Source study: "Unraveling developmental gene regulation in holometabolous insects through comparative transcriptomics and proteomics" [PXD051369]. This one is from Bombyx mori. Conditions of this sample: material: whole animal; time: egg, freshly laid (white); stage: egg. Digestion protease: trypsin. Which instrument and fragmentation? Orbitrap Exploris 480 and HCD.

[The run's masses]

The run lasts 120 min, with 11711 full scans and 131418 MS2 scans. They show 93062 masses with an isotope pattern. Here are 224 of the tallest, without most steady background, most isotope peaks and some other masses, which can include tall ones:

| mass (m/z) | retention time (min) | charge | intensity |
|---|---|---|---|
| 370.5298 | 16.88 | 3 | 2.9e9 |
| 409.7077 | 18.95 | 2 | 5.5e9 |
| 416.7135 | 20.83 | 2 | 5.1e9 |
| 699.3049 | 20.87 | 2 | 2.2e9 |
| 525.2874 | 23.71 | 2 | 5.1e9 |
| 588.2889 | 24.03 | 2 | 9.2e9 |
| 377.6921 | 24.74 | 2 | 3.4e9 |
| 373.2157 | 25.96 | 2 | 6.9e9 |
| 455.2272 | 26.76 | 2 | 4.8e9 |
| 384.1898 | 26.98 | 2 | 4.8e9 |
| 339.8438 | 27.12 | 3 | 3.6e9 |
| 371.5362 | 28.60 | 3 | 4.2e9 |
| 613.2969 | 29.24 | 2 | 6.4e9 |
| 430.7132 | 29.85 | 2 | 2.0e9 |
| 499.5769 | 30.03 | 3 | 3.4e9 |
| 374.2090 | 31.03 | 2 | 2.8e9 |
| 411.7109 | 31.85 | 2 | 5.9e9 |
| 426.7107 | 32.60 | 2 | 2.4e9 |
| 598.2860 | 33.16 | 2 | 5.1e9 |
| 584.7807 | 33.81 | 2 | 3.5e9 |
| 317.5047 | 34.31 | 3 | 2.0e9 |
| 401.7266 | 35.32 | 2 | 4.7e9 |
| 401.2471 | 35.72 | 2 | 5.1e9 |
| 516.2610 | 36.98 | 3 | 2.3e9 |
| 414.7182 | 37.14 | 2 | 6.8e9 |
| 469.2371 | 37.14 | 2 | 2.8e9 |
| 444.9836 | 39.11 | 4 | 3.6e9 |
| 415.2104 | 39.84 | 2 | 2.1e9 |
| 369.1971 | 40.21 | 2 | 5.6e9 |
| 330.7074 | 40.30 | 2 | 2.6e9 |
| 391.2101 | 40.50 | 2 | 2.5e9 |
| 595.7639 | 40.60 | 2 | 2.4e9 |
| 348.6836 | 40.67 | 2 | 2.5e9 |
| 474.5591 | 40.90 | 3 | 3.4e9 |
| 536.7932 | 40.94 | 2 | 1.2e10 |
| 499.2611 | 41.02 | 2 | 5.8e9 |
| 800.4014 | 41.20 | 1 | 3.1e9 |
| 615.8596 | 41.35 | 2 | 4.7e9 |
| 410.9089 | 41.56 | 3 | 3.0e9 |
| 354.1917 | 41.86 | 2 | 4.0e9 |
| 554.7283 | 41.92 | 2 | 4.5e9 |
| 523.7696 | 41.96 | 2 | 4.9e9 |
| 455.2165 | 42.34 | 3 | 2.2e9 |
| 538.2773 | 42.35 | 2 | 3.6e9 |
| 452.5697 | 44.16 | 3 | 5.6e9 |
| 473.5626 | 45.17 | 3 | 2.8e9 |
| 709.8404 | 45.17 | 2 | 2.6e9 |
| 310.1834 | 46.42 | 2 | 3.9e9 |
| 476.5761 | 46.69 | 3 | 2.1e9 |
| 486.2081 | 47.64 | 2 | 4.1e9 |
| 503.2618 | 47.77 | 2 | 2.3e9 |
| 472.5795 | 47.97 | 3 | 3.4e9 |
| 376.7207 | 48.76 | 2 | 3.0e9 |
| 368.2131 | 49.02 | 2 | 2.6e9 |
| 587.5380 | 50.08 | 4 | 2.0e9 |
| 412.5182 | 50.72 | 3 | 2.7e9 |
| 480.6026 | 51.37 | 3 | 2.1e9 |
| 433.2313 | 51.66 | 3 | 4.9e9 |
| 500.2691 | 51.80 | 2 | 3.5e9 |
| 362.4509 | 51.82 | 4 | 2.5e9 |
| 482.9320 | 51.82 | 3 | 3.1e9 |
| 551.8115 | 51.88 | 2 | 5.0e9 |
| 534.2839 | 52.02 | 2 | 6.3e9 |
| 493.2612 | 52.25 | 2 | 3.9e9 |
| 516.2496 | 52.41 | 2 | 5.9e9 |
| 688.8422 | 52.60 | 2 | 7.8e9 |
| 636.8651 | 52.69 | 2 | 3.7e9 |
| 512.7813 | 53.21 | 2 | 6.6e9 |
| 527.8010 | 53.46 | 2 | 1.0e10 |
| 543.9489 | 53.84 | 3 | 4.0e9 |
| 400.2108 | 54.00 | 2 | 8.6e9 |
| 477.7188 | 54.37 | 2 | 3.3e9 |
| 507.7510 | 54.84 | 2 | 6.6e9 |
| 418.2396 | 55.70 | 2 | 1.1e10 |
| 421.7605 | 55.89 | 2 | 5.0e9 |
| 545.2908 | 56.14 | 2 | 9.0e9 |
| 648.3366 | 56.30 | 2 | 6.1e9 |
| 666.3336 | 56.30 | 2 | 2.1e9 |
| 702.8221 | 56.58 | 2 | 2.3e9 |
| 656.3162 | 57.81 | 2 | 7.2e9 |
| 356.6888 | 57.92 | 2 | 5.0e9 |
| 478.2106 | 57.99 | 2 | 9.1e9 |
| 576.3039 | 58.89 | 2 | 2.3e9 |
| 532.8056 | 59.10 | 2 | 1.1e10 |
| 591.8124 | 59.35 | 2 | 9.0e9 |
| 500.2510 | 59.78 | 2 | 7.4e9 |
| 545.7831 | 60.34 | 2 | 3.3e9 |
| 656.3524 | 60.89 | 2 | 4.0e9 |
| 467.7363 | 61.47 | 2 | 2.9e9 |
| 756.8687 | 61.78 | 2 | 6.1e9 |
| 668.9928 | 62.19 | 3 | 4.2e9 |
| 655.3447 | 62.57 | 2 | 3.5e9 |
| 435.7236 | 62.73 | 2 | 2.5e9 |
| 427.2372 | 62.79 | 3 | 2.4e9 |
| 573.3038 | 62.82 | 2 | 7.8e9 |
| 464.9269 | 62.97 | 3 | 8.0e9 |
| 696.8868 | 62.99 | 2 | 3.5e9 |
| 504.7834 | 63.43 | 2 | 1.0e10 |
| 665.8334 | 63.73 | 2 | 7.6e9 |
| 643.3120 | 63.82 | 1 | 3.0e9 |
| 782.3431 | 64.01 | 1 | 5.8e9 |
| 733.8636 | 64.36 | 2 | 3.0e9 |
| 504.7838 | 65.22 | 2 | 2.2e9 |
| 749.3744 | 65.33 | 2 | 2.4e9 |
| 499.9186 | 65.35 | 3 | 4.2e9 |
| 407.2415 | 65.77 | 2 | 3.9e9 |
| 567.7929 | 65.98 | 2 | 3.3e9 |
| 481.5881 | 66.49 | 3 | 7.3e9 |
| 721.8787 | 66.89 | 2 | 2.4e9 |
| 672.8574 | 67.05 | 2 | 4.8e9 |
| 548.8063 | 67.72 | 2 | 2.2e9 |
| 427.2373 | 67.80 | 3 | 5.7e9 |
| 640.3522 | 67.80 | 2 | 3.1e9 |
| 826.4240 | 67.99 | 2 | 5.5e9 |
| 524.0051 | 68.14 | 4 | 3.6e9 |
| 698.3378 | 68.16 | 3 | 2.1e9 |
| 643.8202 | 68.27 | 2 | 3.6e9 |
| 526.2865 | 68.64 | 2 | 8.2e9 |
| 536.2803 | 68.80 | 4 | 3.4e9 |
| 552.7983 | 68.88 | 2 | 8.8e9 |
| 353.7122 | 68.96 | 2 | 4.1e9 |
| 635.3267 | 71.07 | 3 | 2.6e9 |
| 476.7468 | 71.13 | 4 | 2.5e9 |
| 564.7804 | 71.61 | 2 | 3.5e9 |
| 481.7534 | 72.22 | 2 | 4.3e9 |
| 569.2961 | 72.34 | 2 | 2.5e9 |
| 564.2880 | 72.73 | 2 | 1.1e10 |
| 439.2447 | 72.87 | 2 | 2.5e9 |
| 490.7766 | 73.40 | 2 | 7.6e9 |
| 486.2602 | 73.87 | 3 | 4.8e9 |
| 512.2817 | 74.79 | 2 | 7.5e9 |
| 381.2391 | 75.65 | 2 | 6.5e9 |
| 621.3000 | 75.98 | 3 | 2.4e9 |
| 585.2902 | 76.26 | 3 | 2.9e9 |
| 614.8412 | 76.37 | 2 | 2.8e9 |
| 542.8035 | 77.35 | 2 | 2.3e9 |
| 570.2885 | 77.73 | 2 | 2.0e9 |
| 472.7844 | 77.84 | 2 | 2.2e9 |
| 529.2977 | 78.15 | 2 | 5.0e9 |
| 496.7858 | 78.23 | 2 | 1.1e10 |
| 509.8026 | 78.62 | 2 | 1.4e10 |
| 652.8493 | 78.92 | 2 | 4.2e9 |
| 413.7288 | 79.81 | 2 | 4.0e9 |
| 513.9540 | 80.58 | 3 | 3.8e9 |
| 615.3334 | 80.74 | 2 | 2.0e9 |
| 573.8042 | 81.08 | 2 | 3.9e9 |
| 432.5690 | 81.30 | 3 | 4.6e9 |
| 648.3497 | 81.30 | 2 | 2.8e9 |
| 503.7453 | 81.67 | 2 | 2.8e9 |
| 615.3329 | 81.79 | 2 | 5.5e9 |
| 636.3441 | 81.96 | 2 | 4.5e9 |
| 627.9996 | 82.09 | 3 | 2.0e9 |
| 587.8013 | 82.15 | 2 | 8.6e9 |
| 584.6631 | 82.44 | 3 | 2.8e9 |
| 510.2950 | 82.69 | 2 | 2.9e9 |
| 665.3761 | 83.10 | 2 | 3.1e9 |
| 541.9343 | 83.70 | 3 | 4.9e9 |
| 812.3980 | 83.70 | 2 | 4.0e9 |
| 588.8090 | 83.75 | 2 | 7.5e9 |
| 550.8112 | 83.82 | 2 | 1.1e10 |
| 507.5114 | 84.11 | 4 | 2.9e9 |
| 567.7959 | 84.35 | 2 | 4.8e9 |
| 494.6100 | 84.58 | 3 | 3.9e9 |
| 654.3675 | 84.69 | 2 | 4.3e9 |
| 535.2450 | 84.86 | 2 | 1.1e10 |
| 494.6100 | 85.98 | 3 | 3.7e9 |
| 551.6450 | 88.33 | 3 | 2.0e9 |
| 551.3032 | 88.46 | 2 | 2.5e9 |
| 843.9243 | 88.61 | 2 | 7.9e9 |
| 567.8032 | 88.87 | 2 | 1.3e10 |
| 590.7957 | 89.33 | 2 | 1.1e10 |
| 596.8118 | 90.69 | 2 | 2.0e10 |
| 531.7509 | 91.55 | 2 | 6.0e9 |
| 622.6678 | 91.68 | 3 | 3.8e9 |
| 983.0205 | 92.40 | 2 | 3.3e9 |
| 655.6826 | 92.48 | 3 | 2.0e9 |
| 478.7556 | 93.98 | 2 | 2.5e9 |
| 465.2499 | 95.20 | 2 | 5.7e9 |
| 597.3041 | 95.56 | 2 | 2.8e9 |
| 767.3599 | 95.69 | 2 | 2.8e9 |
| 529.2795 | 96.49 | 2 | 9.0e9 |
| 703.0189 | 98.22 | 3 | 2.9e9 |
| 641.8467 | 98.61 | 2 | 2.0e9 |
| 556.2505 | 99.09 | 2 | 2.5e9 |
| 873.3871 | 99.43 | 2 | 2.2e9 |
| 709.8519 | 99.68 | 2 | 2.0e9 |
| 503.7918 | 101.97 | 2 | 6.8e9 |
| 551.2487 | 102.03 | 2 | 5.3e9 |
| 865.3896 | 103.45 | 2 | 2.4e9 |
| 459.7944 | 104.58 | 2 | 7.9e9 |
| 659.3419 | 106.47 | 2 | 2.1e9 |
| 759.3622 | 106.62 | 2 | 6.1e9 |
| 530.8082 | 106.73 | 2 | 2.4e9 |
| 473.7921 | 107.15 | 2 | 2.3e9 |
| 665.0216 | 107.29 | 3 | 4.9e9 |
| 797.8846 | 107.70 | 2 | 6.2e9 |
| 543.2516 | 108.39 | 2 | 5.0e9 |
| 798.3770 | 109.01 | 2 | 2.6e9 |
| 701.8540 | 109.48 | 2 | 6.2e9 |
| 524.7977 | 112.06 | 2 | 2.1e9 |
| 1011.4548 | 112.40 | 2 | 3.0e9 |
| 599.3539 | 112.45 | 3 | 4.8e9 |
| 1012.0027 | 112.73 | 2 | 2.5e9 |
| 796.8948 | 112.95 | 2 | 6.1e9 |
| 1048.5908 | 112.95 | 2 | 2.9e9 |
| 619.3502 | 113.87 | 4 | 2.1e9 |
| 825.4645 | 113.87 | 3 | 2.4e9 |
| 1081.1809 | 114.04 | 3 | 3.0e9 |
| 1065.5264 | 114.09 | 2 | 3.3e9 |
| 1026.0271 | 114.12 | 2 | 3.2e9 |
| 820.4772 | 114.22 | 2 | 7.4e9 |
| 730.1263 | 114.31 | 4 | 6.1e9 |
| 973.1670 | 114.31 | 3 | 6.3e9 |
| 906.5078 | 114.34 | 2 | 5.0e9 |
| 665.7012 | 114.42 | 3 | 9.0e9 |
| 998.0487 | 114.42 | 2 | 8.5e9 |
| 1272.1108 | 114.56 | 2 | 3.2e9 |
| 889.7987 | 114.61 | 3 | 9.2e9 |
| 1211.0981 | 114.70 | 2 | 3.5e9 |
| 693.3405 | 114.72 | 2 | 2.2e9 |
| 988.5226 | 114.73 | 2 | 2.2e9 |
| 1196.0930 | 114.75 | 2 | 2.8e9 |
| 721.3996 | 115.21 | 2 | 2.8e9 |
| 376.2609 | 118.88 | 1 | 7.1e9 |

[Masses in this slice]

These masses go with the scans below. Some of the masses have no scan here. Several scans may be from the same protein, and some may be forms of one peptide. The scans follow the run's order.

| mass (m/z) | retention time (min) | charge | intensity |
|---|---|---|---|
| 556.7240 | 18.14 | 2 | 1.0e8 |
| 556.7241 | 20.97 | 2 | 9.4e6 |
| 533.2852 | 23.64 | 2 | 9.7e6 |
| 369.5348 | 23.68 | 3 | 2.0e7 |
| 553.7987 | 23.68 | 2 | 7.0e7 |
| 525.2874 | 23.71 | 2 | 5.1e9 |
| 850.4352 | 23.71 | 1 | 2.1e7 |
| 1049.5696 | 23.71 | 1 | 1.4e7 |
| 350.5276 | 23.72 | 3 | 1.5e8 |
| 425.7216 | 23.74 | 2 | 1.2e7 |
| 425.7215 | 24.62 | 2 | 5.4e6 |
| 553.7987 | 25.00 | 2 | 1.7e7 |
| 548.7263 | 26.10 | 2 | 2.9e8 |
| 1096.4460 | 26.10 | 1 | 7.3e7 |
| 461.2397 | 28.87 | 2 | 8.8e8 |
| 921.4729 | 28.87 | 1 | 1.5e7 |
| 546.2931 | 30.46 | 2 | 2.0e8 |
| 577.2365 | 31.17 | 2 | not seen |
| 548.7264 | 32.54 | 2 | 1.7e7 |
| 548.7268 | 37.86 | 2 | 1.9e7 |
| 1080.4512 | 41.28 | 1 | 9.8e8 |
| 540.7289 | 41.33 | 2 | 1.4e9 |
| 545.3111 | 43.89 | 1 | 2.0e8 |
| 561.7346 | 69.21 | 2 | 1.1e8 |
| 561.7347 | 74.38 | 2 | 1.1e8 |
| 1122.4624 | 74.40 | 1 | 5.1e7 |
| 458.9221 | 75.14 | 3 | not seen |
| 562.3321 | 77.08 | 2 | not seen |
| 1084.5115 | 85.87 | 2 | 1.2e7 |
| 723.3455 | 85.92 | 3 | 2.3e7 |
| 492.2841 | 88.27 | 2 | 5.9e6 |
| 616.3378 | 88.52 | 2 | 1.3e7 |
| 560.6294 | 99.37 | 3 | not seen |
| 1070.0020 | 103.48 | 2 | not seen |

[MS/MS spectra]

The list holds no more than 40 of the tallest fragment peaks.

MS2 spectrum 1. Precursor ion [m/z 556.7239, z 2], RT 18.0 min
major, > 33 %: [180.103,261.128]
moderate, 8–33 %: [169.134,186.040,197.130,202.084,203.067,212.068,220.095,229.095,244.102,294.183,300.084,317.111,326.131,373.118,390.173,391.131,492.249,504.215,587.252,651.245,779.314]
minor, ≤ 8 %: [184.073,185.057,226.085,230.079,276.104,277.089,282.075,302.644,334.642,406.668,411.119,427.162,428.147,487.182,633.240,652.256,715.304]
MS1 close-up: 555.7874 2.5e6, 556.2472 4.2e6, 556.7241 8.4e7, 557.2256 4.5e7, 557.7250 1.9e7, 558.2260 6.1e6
Putative IDs:
1) LM[Oxidation]ENM[Oxidation]QNNS - confident, 99%
Identified fragments:
197.130 b2-CH4SO
202.084 y2-H2O
203.067 y2-NH3
220.095 y2
261.128 b2
317.111 y3-NH3
373.118 M[Oxidation]EN-H2O internal
390.173 b3
391.131 M[Oxidation]EN internal
487.182 b4-NH3
504.215 b4
587.252 b5-CH4SO
633.240 b5-H2O
651.245 b5
779.314 b6

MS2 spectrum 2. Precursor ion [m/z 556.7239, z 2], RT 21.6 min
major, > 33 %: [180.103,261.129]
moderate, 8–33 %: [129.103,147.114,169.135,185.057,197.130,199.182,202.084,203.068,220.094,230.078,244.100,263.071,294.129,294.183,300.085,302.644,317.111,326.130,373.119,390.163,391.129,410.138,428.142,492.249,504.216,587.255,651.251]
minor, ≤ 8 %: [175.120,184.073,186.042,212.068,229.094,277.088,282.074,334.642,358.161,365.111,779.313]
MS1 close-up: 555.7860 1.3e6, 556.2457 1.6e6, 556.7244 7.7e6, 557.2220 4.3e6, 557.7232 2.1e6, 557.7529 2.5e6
The same precursor as scan 1, but 4 min later. Recurring here: scan 1's b2, b4, b5, b6 and y2.
Putative IDs:
1) LM[Oxidation]ENM[Oxidation]QNNS - confident, 99%
Identified fragments:
197.130 b2-CH4SO
202.084 y2-H2O
203.068 y2-NH3
220.094 y2
261.129 b2
317.111 y3-NH3
373.119 M[Oxidation]EN-H2O internal
391.129 M[Oxidation]EN internal
504.216 b4
587.255 b5-CH4SO
651.251 b5
779.313 b6

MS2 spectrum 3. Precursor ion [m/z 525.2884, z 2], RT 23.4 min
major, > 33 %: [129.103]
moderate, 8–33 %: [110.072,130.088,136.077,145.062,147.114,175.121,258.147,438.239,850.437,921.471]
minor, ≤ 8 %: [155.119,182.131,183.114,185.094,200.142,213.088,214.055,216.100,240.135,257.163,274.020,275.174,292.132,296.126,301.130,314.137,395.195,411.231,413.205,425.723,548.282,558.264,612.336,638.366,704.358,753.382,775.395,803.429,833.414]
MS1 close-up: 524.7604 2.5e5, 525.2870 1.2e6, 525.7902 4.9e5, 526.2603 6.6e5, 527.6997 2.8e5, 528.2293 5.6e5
Putative IDs:
1) KAPDTVYQK - confident, 99%
Identified fragments:
129.103 y1-H2O
130.088 y1-NH3
136.077 immonium Y
147.114 y1
182.131 b2-H2O
183.114 b2-NH3
185.094 PD-CO internal
200.142 b2
213.088 PD internal
257.163 y2-H2O
258.147 y2-NH3
275.174 y2
292.132 YQ internal
296.126 PDT-H2O internal
314.137 PDT internal
395.195 b4-NH3
413.205 PDTV internal
425.723 y7 2+
438.239 y3
612.336 b6
638.366 y5
753.382 y6
775.395 b7
833.414 y7-NH3
850.437 y7
921.471 y8

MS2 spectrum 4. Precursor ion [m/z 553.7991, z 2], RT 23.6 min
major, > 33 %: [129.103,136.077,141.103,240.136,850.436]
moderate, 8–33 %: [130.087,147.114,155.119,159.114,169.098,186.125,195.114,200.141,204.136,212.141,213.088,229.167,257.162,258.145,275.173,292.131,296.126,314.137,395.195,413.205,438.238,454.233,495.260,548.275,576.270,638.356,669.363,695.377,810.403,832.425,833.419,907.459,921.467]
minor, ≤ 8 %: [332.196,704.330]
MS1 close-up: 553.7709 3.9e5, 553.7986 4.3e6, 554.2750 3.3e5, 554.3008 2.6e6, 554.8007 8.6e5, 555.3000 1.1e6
Compared with scan 3, this peptide measures about 57.02 Da heavier. Recurring here: that scan's y1, y2, y3, y5, y7 and y8. Shifted by that mass: scan 3's b2 to 257.162, b6 to 669.363, b7 to 832.425.
Putative IDs:
1) K[Carbamidomethyl]APDTVYQK - tentative, 60%
2) [Carbamidomethyl]-KAPDTVYQK - doubtful, 10%
Identified fragments for the first candidate:
129.103 y1-H2O
130.087 y1-NH3
136.077 immonium Y
147.114 y1
229.167 a2
240.136 b2-NH3
257.162 b2
258.145 y2-NH3
275.173 y2
296.126 PDT-H2O internal
314.137 PDT internal
413.205 PDTV internal
438.238 y3
576.270 PDTVY internal
638.356 y5
669.363 b6
704.330 PDTVYQ internal
832.425 b7
850.436 y7
921.467 y8

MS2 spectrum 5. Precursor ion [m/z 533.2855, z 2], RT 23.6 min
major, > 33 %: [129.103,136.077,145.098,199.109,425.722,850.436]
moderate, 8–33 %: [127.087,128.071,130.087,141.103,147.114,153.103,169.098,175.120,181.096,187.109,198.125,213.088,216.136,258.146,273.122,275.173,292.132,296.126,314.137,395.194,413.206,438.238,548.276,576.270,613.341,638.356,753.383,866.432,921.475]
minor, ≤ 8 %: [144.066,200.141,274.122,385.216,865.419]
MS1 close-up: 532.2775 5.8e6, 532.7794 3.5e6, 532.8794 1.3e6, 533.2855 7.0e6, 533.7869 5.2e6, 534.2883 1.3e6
Putative IDs: not identified

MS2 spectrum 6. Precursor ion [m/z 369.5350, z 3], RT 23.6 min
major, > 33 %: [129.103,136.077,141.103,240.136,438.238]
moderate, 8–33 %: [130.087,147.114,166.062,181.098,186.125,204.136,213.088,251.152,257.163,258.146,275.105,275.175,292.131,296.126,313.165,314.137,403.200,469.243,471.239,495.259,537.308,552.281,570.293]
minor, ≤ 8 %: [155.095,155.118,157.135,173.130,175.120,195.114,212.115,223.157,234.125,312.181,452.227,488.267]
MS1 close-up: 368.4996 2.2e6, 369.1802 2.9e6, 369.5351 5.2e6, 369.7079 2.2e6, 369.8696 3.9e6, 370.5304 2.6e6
Compared with scan 3, this peptide measures about 57.02 Da heavier. Shared peaks include scan 3's y1, y2 and y3. Moved by the same mass: that scan's b2 to 257.163.
Putative IDs:
1) K[Carbamidomethyl]APDTVYQK - leaning, 75%
2) [Carbamidomethyl]-KAPDTVYQK - doubtful, 10%
Identified fragments for the first candidate:
129.103 y1-H2O
130.087 y1-NH3
136.077 immonium Y
147.114 y1
213.088 PD internal
240.136 b2-NH3
257.163 b2
258.146 y2-NH3
275.175 y2
292.131 YQ internal
296.126 PDT-H2O internal
314.137 PDT internal
438.238 y3
469.243 b4
537.308 y4
552.281 b5-H2O
570.293 b5

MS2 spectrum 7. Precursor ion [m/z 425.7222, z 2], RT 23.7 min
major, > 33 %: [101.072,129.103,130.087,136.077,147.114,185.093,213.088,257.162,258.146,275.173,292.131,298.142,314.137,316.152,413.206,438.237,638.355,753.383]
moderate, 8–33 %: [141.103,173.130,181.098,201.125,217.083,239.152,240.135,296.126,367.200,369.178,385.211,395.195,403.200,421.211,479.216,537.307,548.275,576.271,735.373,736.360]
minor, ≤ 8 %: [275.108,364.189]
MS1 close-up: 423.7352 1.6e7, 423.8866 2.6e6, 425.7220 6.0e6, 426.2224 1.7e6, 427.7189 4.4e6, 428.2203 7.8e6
Relative to scan 3, this peptide measures about 199.13 Da lighter. Shared peaks include that scan's y1, y2, y3, y5 and y6. Moved by the same mass: scan 3's b6 to 413.206 (b4 here), b7 to 576.271 (b5 here).
Putative IDs:
1) PDTVYQK - confident, 99%
Identified fragments:
101.072 immonium Q
129.103 y1-H2O
130.087 y1-NH3
136.077 immonium Y
147.114 y1
173.130 TV-CO internal
185.093 a2
201.125 TV internal
213.088 b2
217.083 DT internal
257.162 y2-H2O
258.146 y2-NH3
275.173 y2
292.131 YQ internal
296.126 b3-H2O
298.142 DTV-H2O internal
314.137 b3
316.152 DTV internal
364.189 TVY internal
385.211 a4
395.195 b4-H2O
413.206 b4
421.211 y3-NH3
438.237 y3
479.216 DTVY internal
537.307 y4
548.275 a5
576.271 b5
638.355 y5
735.373 y6-H2O
736.360 y6-NH3
753.383 y6

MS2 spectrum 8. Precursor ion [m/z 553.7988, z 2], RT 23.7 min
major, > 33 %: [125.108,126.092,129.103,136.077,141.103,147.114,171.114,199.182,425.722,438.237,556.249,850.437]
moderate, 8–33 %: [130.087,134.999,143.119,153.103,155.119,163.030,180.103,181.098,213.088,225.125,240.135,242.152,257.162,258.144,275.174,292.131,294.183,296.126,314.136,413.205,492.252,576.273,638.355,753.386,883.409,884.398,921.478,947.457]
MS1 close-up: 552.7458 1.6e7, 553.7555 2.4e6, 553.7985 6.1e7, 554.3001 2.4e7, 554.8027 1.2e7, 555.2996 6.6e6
Against scan 3, the neutral mass is about 57.02 Da heavier. Recurring here: scan 3's y1, y2, y3, y5, y6, y7, y7 2+ and y8. Moved by the same mass: that scan's b2 to 257.162.
Putative IDs:
1) K[Carbamidomethyl]APDTVYQK - tentative, 55%
2) [Carbamidomethyl]-KAPDTVYQK - doubtful, 35%
Identified fragments for the first candidate:
129.103 y1-H2O
130.087 y1-NH3
136.077 immonium Y
147.114 y1
240.135 b2-NH3
257.162 b2
258.144 y2-NH3
275.174 y2
296.126 PDT-H2O internal
314.136 PDT internal
413.205 PDTV internal
425.722 y7 2+
438.237 y3
492.252 TVYQ internal
576.273 PDTVY internal
638.355 y5
753.386 y6
850.437 y7
921.478 y8

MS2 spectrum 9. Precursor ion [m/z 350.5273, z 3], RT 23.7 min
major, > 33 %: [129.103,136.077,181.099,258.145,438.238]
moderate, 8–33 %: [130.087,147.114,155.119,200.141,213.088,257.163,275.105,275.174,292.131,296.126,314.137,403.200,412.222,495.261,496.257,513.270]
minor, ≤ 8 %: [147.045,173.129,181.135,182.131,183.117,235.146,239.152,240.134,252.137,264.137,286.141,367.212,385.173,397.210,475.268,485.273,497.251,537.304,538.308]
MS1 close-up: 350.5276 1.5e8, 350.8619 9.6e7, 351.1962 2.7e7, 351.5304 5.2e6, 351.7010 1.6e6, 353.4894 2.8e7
The same neutral mass as scan 3, at another charge and at about the same time. Recurring here: scan 3's b2, y1, y2 and y3.
Putative IDs:
1) KAPDTVYQK - confident, 99%
Identified fragments:
129.103 y1-H2O
130.087 y1-NH3
136.077 immonium Y
147.114 y1
182.131 b2-H2O
183.117 b2-NH3
200.141 b2
213.088 PD internal
257.163 y2-H2O
258.145 y2-NH3
264.137 YQ-CO internal
275.174 y2
292.131 YQ internal
296.126 PDT-H2O internal
314.137 PDT internal
385.173 APDT internal
412.222 b4
438.238 y3
485.273 a5
495.261 b5-H2O
513.270 b5
537.304 y4

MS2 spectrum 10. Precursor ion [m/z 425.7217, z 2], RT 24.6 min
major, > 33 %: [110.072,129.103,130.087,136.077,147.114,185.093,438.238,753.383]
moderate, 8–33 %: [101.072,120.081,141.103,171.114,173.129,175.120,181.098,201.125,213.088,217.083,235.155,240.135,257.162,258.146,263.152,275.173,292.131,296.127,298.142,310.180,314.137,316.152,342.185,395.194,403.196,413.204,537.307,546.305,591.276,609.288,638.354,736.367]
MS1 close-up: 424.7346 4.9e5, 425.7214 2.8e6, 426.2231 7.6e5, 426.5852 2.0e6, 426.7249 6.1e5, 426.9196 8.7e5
Same precursor as scan 7. The peaks in common include scan 7's b3, b4, y1, y2, y3, y4, y5 and y6.
Putative IDs:
1) PDTVYQK - confident, 99%
Identified fragments:
101.072 immonium Q
129.103 y1-H2O
130.087 y1-NH3
136.077 immonium Y
147.114 y1
173.129 TV-CO internal
185.093 a2
201.125 TV internal
213.088 b2
217.083 DT internal
257.162 y2-H2O
258.146 y2-NH3
275.173 y2
292.131 YQ internal
296.127 b3-H2O
298.142 DTV-H2O internal
314.137 b3
316.152 DTV internal
395.194 b4-H2O
413.204 b4
438.238 y3
537.307 y4
638.354 y5
753.383 y6

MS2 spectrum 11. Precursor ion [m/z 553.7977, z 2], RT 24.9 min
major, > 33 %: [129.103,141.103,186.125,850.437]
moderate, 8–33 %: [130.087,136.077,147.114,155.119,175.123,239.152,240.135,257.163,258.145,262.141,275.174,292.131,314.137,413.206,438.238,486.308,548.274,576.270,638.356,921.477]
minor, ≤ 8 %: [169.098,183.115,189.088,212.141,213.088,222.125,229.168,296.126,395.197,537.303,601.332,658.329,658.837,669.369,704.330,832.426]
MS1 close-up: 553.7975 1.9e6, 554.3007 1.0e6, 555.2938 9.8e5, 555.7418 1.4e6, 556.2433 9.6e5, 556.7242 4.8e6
Relative to scan 3, this peptide measures about 57.02 Da heavier. Recurring here: that scan's y1, y2, y3, y5, y7 and y8. Shifted by that mass: that scan's b2 to 257.163, b6 to 669.369, b7 to 832.426.
Putative IDs:
1) K[Carbamidomethyl]APDTVYQK - leaning, 75%
2) [Carbamidomethyl]-KAPDTVYQK - doubtful, 15%
Identified fragments for the first candidate:
129.103 y1-H2O
130.087 y1-NH3
136.077 immonium Y
141.103 AP-CO internal
147.114 y1
169.098 AP internal
213.088 PD internal
229.168 a2
239.152 b2-H2O
240.135 b2-NH3
257.163 b2
258.145 y2-NH3
275.174 y2
292.131 YQ internal
296.126 PDT-H2O internal
314.137 PDT internal
413.206 PDTV internal
438.238 y3
537.303 y4
576.270 PDTVY internal
638.356 y5
669.369 b6
704.330 PDTVYQ internal
832.426 b7
850.437 y7
921.477 y8

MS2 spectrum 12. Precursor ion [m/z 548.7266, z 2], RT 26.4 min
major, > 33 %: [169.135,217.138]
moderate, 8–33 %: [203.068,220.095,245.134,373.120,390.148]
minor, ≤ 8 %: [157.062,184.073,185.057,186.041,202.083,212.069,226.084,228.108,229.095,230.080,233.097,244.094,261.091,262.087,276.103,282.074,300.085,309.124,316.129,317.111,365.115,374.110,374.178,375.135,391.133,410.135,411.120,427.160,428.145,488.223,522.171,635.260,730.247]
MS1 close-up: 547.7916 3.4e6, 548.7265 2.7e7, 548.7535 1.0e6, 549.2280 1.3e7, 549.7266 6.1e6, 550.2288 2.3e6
Compared with scan 1, the neutral mass is about 15.99 Da lighter. Recurring here: scan 1's y2. Moved by the same mass: scan 1's b2 to 245.134, b3 to 374.178, b4 to 488.223, b5 to 635.260.
Putative IDs:
1) LMENM[Oxidation]QNNS - confident, 99%
Identified fragments:
202.083 y2-H2O
203.068 y2-NH3
217.138 a2
220.095 y2
226.084 EN-H2O internal
229.095 NN internal
233.097 ME-CO internal
244.094 EN internal
245.134 b2
261.091 ME internal
262.087 NM[Oxidation] internal
276.103 M[Oxidation]Q internal
316.129 y3-H2O
317.111 y3-NH3
373.120 ENM[Oxidation]-H2O internal
374.178 b3
375.135 MEN internal
390.148 NM[Oxidation]Q internal
391.133 ENM[Oxidation] internal
488.223 b4
522.171 MENM[Oxidation] internal
635.260 b5

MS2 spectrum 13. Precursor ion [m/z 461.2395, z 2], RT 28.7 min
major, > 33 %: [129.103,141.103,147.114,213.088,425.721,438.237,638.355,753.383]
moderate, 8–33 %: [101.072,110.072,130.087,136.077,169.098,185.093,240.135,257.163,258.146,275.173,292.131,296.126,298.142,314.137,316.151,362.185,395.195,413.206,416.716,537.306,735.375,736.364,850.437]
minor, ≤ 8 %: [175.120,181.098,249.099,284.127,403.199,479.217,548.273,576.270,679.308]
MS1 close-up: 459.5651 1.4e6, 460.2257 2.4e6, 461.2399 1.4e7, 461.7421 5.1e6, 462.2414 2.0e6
Against scan 7, this peptide measures about 71.03 Da heavier. Shared peaks include scan 7's y1, y2, y3, y4, y5 and y6. Moved by the same mass: scan 7's b2 to 284.127 (b3 here).
Putative IDs:
1) APDTVYQK - confident, 99%
Identified fragments:
101.072 immonium Q
129.103 y1-H2O
130.087 y1-NH3
136.077 immonium Y
141.103 a2
147.114 y1
169.098 b2
185.093 PD-CO internal
213.088 PD internal
257.163 y2-H2O
258.146 y2-NH3
275.173 y2
284.127 b3
292.131 YQ internal
296.126 PDT-H2O internal
298.142 DTV-H2O internal
314.137 PDT internal
316.151 DTV internal
413.206 PDTV internal
416.716 y7-H2O 2+
425.721 y7 2+
438.237 y3
479.217 DTVY internal
537.306 y4
576.270 PDTVY internal
638.355 y5
735.375 y6-H2O
753.383 y6
850.437 y7

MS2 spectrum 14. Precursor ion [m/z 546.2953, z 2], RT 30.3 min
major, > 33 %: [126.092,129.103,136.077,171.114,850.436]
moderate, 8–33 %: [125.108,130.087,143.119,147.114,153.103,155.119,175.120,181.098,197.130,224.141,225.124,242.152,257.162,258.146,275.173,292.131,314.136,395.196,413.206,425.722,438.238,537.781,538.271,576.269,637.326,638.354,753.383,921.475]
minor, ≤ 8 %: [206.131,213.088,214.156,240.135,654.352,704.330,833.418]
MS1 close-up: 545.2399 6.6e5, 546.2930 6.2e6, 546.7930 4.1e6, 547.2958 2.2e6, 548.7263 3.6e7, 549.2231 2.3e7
Against scan 3, this peptide measures about 42.01 Da heavier. The peaks in common include scan 3's y1, y2, y3, y5, y6, y7, y7 2+ and y8. Shifted by that mass: scan 3's b2 to 242.152, b6 to 654.352.
Putative IDs:
1) [Acetyl]-KAPDTVYQK - fairly confident, 90%
Identified fragments:
129.103 y1-H2O
130.087 y1-NH3
136.077 immonium Y
143.119 a1
147.114 y1
171.114 b1
213.088 PD internal
214.156 a2
224.141 b2-H2O
225.124 b2-NH3
242.152 b2
257.162 y2-H2O
258.146 y2-NH3
275.173 y2
292.131 YQ internal
314.136 PDT internal
413.206 PDTV internal
425.722 y7 2+
438.238 y3
537.781 p-NH3 2+
576.269 PDTVY internal
637.326 b6-NH3
638.354 y5
654.352 b6
704.330 PDTVYQ internal
753.383 y6
850.436 y7
921.475 y8

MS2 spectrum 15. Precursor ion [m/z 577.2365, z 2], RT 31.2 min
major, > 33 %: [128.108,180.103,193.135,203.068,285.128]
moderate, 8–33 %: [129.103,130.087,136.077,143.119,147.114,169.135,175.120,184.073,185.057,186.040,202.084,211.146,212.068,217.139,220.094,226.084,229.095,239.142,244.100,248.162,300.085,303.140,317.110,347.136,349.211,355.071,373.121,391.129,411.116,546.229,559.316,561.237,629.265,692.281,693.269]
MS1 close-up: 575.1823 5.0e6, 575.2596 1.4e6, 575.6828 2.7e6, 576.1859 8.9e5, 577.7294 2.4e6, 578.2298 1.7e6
Putative IDs:
1) [Carbamidomethyl]-LM[Oxidation]ENMQNNS - doubtful, 20%
2) LM[Oxidation]E[Carbamidomethyl]NMQNNS - doubtful, 10%
Identified fragments for the first candidate:
143.119 a1
202.084 y2-H2O
203.068 y2-NH3
220.094 y2
317.110 y3-NH3
561.237 b4
692.281 b5

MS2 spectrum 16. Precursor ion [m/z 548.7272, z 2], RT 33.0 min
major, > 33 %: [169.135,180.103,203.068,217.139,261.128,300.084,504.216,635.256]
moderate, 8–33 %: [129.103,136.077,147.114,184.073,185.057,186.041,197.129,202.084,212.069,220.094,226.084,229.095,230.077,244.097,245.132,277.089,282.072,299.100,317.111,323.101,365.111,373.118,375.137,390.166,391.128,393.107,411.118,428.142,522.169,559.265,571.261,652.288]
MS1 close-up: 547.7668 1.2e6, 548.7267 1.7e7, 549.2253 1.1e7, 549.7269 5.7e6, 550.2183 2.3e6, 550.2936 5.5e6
Compared with scan 1, the neutral mass is about 15.99 Da lighter. Recurring here: that scan's b2, b4 and y2. Shifted by that mass: scan 1's b5 to 635.256.
Putative IDs:
1) LM[Oxidation]ENMQNNS - confident, 98%
Identified fragments:
197.129 b2-CH4SO
202.084 y2-H2O
203.068 y2-NH3
220.094 y2
261.128 b2
317.111 y3-NH3
373.118 M[Oxidation]EN-H2O internal
375.137 ENM internal
391.128 M[Oxidation]EN internal
504.216 b4
522.169 M[Oxidation]ENM internal
571.261 b5-CH4SO
635.256 b5

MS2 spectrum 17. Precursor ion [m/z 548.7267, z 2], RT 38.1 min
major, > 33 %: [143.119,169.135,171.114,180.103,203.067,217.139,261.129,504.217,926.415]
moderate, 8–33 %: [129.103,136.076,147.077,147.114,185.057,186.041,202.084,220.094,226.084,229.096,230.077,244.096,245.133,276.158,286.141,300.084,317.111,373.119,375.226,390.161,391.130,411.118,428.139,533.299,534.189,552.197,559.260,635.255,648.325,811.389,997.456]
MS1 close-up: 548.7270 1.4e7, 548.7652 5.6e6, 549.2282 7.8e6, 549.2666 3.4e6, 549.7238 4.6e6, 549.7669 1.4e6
Same precursor as scan 16, but 5 min later. Recurring here: that scan's b2, b4, b5 and y2.
Putative IDs:
1) LM[Oxidation]ENMQNNS - fairly confident, 85%
2) LMENM[Oxidation]QNNS - doubtful, 15%
Identified fragments for the first candidate:
202.084 y2-H2O
203.067 y2-NH3
220.094 y2
261.129 b2
317.111 y3-NH3
504.217 b4
635.255 b5

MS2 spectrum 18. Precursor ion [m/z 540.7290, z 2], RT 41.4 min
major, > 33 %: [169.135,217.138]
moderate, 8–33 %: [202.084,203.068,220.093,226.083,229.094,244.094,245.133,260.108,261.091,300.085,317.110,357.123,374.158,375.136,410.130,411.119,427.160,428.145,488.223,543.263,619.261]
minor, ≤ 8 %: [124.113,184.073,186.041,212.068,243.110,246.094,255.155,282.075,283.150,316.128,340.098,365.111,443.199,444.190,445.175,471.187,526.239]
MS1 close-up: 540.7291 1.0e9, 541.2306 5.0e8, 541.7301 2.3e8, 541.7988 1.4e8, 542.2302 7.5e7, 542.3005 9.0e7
Relative to scan 12, this peptide measures about 16.00 Da lighter. Recurring here: that scan's b2, b4 and y2. Shifted by that mass: that scan's b5 to 619.261.
Putative IDs:
1) LMENMQNNS - confident, 98%
Identified fragments:
202.084 y2-H2O
203.068 y2-NH3
217.138 a2
220.093 y2
245.133 b2
316.128 y3-H2O
317.110 y3-NH3
357.123 MEN-H2O internal
375.136 MEN internal
444.190 y4-H2O
445.175 y4-NH3
471.187 b4-NH3
488.223 b4
619.261 b5

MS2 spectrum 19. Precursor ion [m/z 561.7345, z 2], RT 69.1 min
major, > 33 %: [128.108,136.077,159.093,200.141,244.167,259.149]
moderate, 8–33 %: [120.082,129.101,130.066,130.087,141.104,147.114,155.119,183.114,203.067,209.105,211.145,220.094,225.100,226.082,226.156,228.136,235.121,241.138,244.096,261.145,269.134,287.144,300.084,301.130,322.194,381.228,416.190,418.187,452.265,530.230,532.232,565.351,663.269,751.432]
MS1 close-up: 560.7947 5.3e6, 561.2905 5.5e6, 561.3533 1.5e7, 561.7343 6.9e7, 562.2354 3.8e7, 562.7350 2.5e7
Compared with scan 18, the neutral mass is about 42.01 Da heavier. Recurring here: that scan's y2. Shifted by that mass: that scan's b2 to 287.144, b4 to 530.230.
Putative IDs:
1) [Acetyl]-LMENMQNNS - tentative, 55%
Identified fragments:
128.108 a1
203.067 y2-NH3
220.094 y2
259.149 a2
269.134 b2-H2O
287.144 b2
416.190 b3
530.230 b4

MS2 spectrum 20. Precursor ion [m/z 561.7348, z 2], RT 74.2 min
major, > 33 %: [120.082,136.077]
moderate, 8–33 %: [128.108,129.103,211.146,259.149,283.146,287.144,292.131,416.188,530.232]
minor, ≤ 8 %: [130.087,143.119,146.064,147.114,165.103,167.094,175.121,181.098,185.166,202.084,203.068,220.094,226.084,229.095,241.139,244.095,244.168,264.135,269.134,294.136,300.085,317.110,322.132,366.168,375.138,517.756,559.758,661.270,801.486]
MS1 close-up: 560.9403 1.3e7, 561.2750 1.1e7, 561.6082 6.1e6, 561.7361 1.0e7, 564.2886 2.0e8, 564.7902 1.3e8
Relative to scan 16, this peptide measures about 26.02 Da heavier. The peaks in common include scan 16's y2. Moved by the same mass: that scan's b2 to 287.144, b4 to 530.232, b5 to 661.270.
Putative IDs:
1) [Delta:H(2)C(2)]-LM[Oxidation]ENMQNNS - fairly confident, 90%
Identified fragments:
202.084 y2-H2O
203.068 y2-NH3
220.094 y2
259.149 a2
269.134 b2-H2O
287.144 b2
317.110 y3-NH3
375.138 ENM internal
416.188 b3
530.232 b4
661.270 b5

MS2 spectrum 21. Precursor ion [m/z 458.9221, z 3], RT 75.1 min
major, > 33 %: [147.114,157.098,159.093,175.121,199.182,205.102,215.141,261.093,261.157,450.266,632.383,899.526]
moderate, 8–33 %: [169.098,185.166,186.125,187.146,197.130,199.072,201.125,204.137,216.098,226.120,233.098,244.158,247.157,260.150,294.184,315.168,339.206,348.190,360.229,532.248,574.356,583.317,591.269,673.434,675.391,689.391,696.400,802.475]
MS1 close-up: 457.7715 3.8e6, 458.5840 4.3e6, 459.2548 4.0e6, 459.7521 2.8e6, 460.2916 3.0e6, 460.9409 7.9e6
Putative IDs:
1) TMEIPEKDILGK via the M+1 peak - confident, 99%
Identified fragments:
147.114 y1
186.125 y2-H2O
204.137 y2
205.102 a2
233.098 b2
450.266 y8 2+
583.317 PEKDI internal
673.434 y6
696.400 PEKDIL internal
802.475 y7
899.526 y8

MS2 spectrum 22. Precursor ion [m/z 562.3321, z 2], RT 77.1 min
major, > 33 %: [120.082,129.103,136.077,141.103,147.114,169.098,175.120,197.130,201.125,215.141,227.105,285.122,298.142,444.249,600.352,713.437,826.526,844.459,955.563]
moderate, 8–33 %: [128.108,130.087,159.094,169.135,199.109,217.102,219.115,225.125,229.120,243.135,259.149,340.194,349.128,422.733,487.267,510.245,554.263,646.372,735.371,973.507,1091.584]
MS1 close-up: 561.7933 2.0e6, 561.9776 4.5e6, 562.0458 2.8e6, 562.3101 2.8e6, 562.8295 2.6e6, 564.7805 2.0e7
Putative IDs:
1) APELLLQSPR - confident, 99%
Identified fragments:
141.103 a2
169.098 b2
175.120 y1
298.142 b3
487.267 y4
600.352 y5
713.437 y6
826.526 y7
955.563 y8

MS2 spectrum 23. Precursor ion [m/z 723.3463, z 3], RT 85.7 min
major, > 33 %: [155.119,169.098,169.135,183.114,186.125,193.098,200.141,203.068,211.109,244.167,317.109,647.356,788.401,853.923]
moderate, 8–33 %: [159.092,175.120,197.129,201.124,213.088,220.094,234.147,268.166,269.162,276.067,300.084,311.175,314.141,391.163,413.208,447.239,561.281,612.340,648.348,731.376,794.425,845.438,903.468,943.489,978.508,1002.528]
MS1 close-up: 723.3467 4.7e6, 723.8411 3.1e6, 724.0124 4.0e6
Putative IDs:
1) KAPDTVYQK[Carbamidomethyl]LMENMQNNS - doubtful, 30%
Identified fragments:
183.114 b2-NH3
200.141 b2
203.068 y2-NH3
220.094 y2
317.109 y3-NH3
413.208 PDTV internal
612.340 b6
731.376 b12 2+
788.401 b13 2+
853.923 b14 2+
903.468 b8

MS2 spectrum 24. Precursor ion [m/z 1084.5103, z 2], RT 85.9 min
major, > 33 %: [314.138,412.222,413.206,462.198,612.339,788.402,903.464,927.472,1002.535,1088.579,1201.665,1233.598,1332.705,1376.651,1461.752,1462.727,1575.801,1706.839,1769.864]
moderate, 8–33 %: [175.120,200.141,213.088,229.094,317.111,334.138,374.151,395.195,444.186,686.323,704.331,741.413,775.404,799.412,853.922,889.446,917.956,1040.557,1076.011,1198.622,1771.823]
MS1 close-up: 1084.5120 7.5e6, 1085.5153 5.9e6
Relative to scan 18, the neutral mass is about 1087.56 Da heavier. Shifted by that mass: that scan's b2 to 1332.705 (b11 here), b4 to 1575.801 (b13 here), b5 to 1706.839 (b14 here).
Putative IDs:
1) KAPDTVYQK[Carbamidomethyl]LMENMQNNS - fairly confident, 90%
Identified fragments:
200.141 b2
213.088 PD internal
229.094 NN internal
314.138 PDT internal
317.111 y3-NH3
334.138 y3
374.151 NMQ internal
395.195 b4-NH3
412.222 b4
413.206 PDTV internal
444.186 y4-H2O
462.198 y4
612.339 b6
704.331 PDTVYQ internal
775.404 b7
788.402 b13 2+
853.922 b14 2+
903.464 b8
917.956 b15 2+
1076.011 p-NH3 2+
1088.579 b9
1201.665 b10
1332.705 b11
1461.752 b12
1575.801 b13
1706.839 b14

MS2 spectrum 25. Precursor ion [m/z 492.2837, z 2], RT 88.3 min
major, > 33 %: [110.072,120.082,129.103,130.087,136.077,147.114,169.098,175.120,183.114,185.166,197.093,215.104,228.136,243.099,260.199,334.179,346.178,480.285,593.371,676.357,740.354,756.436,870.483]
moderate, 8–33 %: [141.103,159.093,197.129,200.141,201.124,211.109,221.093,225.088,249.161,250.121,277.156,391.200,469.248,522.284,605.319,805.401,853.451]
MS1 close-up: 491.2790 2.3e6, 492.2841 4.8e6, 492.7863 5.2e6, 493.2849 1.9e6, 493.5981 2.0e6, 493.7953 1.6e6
Putative IDs:
1) LNYLGYLK - confident, 99%
Identified fragments:
129.103 y1-H2O
130.087 y1-NH3
136.077 immonium Y
147.114 y1
200.141 a2
211.109 b2-NH3
228.136 b2
260.199 y2
334.179 YLG internal
391.200 b3
480.285 y4
593.371 y5
756.436 y6
853.451 y7-NH3
870.483 y7

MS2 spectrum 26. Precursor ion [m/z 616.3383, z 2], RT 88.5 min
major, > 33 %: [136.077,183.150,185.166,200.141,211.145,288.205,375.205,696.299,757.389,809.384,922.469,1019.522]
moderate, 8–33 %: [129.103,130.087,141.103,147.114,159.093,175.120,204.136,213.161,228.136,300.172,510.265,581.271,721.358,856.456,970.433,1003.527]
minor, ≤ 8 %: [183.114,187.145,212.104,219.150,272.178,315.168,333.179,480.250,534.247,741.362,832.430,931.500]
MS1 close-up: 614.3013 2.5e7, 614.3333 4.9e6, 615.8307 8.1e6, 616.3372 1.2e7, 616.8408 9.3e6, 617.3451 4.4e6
Putative IDs:
1) IVPLLDNYER - confident, 99%
Identified fragments:
136.077 immonium Y
175.120 y1
183.150 PL-CO internal
185.166 a2
211.145 PL internal
213.161 b2
510.265 y8 2+
581.271 y4
696.299 y5
809.384 y6
922.469 y7
1019.522 y8

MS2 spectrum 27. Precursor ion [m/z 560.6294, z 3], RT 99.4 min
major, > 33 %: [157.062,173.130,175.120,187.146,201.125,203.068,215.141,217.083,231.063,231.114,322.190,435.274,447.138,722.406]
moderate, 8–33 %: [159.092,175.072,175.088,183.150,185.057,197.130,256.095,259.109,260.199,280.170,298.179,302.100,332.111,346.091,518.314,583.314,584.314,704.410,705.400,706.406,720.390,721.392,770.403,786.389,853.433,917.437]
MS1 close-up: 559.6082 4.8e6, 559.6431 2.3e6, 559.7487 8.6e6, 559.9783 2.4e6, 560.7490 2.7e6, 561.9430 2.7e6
Putative IDs:
1) ISSSGFEHIFVSELK - tentative, 40%
Identified fragments:
173.130 a2
201.125 b2
260.199 y2
704.410 y6-H2O
722.406 y6

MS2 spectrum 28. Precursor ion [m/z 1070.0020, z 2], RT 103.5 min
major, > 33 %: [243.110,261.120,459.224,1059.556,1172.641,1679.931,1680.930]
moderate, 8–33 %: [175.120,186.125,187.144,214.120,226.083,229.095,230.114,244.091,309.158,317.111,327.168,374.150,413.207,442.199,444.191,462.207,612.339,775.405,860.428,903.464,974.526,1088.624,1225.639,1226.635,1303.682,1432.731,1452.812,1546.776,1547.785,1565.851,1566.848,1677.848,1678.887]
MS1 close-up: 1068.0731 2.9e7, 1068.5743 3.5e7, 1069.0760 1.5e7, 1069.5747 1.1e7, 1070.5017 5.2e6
Putative IDs:
1) KAPDTVYQK[Formyl]LMENMQNNS - tentative, 40%
Identified fragments:
317.111 y3-NH3
374.150 NMQ internal
413.207 PDTV internal
444.191 y4-H2O
612.339 b6
775.405 b7
903.464 b8
1059.556 b9
1172.641 b10
1303.682 b11
1432.731 b12
1546.776 b13
1547.785 b13 13C

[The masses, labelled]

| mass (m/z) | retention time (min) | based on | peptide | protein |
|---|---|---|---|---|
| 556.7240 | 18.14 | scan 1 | LM[Oxidation]ENM[Oxidation]QNNS | Egg-specific protein (Q17219) |
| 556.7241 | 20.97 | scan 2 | LM[Oxidation]ENM[Oxidation]QNNS | Egg-specific protein (Q17219) |
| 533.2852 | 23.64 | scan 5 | unassigned | - |
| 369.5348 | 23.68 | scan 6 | K[Carbamidomethyl]APDTVYQK (site uncertain) | Egg-specific protein (Q17219) |
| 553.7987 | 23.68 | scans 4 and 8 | K[Carbamidomethyl]APDTVYQK (uncertain) | Egg-specific protein (Q17219), if the peptide is right |
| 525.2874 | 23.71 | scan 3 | KAPDTVYQK | Egg-specific protein (Q17219) |
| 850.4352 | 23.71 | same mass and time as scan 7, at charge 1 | PDTVYQK | Egg-specific protein (Q17219) |
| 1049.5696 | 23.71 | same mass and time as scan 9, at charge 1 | KAPDTVYQK | Egg-specific protein (Q17219) |
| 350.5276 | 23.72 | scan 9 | KAPDTVYQK | Egg-specific protein (Q17219) |
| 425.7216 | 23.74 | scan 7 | PDTVYQK | Egg-specific protein (Q17219) |
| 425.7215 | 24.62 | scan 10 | PDTVYQK | Egg-specific protein (Q17219) |
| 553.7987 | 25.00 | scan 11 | K[Carbamidomethyl]APDTVYQK (site uncertain) | Egg-specific protein (Q17219) |
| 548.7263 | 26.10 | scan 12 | LMENM[Oxidation]QNNS | Egg-specific protein (Q17219) |
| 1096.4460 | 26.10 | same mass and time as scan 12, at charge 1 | LMENM[Oxidation]QNNS | Egg-specific protein (Q17219) |
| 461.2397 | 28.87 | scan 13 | APDTVYQK | Egg-specific protein (Q17219) |
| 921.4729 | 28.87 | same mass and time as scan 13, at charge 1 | APDTVYQK | Egg-specific protein (Q17219) |
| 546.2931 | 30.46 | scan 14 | [Acetyl]-KAPDTVYQK | Egg-specific protein (Q17219) |
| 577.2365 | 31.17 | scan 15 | [Carbamidomethyl]-LM[Oxidation]ENMQNNS (only a guess) | Egg-specific protein (Q17219), if the peptide is right |
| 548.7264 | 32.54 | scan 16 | LM[Oxidation]ENMQNNS | Egg-specific protein (Q17219) |
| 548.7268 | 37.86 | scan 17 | LM[Oxidation]ENMQNNS (site uncertain) | Egg-specific protein (Q17219) |
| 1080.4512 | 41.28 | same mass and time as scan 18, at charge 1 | LMENMQNNS | Egg-specific protein (Q17219) |
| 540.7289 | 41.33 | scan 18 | LMENMQNNS | Egg-specific protein (Q17219) |
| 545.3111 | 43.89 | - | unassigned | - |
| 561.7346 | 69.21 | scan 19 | [Acetyl]-LMENMQNNS (uncertain) | Egg-specific protein (Q17219), if the peptide is right |
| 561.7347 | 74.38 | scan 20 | [Delta:H(2)C(2)]-LM[Oxidation]ENMQNNS | Egg-specific protein (Q17219) |
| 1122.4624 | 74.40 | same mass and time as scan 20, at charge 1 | [Delta:H(2)C(2)]-LM[Oxidation]ENMQNNS | Egg-specific protein (Q17219) |
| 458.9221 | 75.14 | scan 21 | TMEIPEKDILGK via the M+1 peak | Cdc2-related kinase (O17508) |
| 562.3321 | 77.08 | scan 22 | APELLLQSPR | Cdc2-related kinase (O17508) |
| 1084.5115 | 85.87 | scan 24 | KAPDTVYQK[Carbamidomethyl]LMENMQNNS | Egg-specific protein (Q17219) |
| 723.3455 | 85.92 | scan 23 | KAPDTVYQK[Carbamidomethyl]LMENMQNNS (only a guess) | Egg-specific protein (Q17219), if the peptide is right |
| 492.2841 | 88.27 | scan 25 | LNYLGYLK | EndoU domain-containing protein (A0A8R2DNY0) |
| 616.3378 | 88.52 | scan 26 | IVPLLDNYER | EndoU domain-containing protein (A0A8R2DNY0) |
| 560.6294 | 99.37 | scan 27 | ISSSGFEHIFVSELK (only a guess) | EndoU domain-containing protein (A0A8R2DNY0), if the peptide is right |
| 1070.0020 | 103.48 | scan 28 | KAPDTVYQK[Formyl]LMENMQNNS (only a guess) | Egg-specific protein (Q17219), if the peptide is right |

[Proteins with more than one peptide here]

- Scans 1, 2, 3, 6, 7, 8, 9, 10, 11, 12, 13, 14, 16, 17, 18, 20 and 24: 5 peptides of Egg-specific protein (693022, Q17219). These scans cover residues 542-559 of its 559 residues. Scans 4, 15, 19, 23 and 28 may belong here too.
- Scans 21 and 22: 2 peptides of Cdc2-related kinase (692764, O17508). These scans cover residues 35-46 and 220-229 of its 404 residues.
- Scans 25 and 26: 2 peptides of EndoU domain-containing protein (A0A8R2DNY0). These scans cover residues 333-342 and 446-453 of its 536 residues. Scan 27 may belong here too.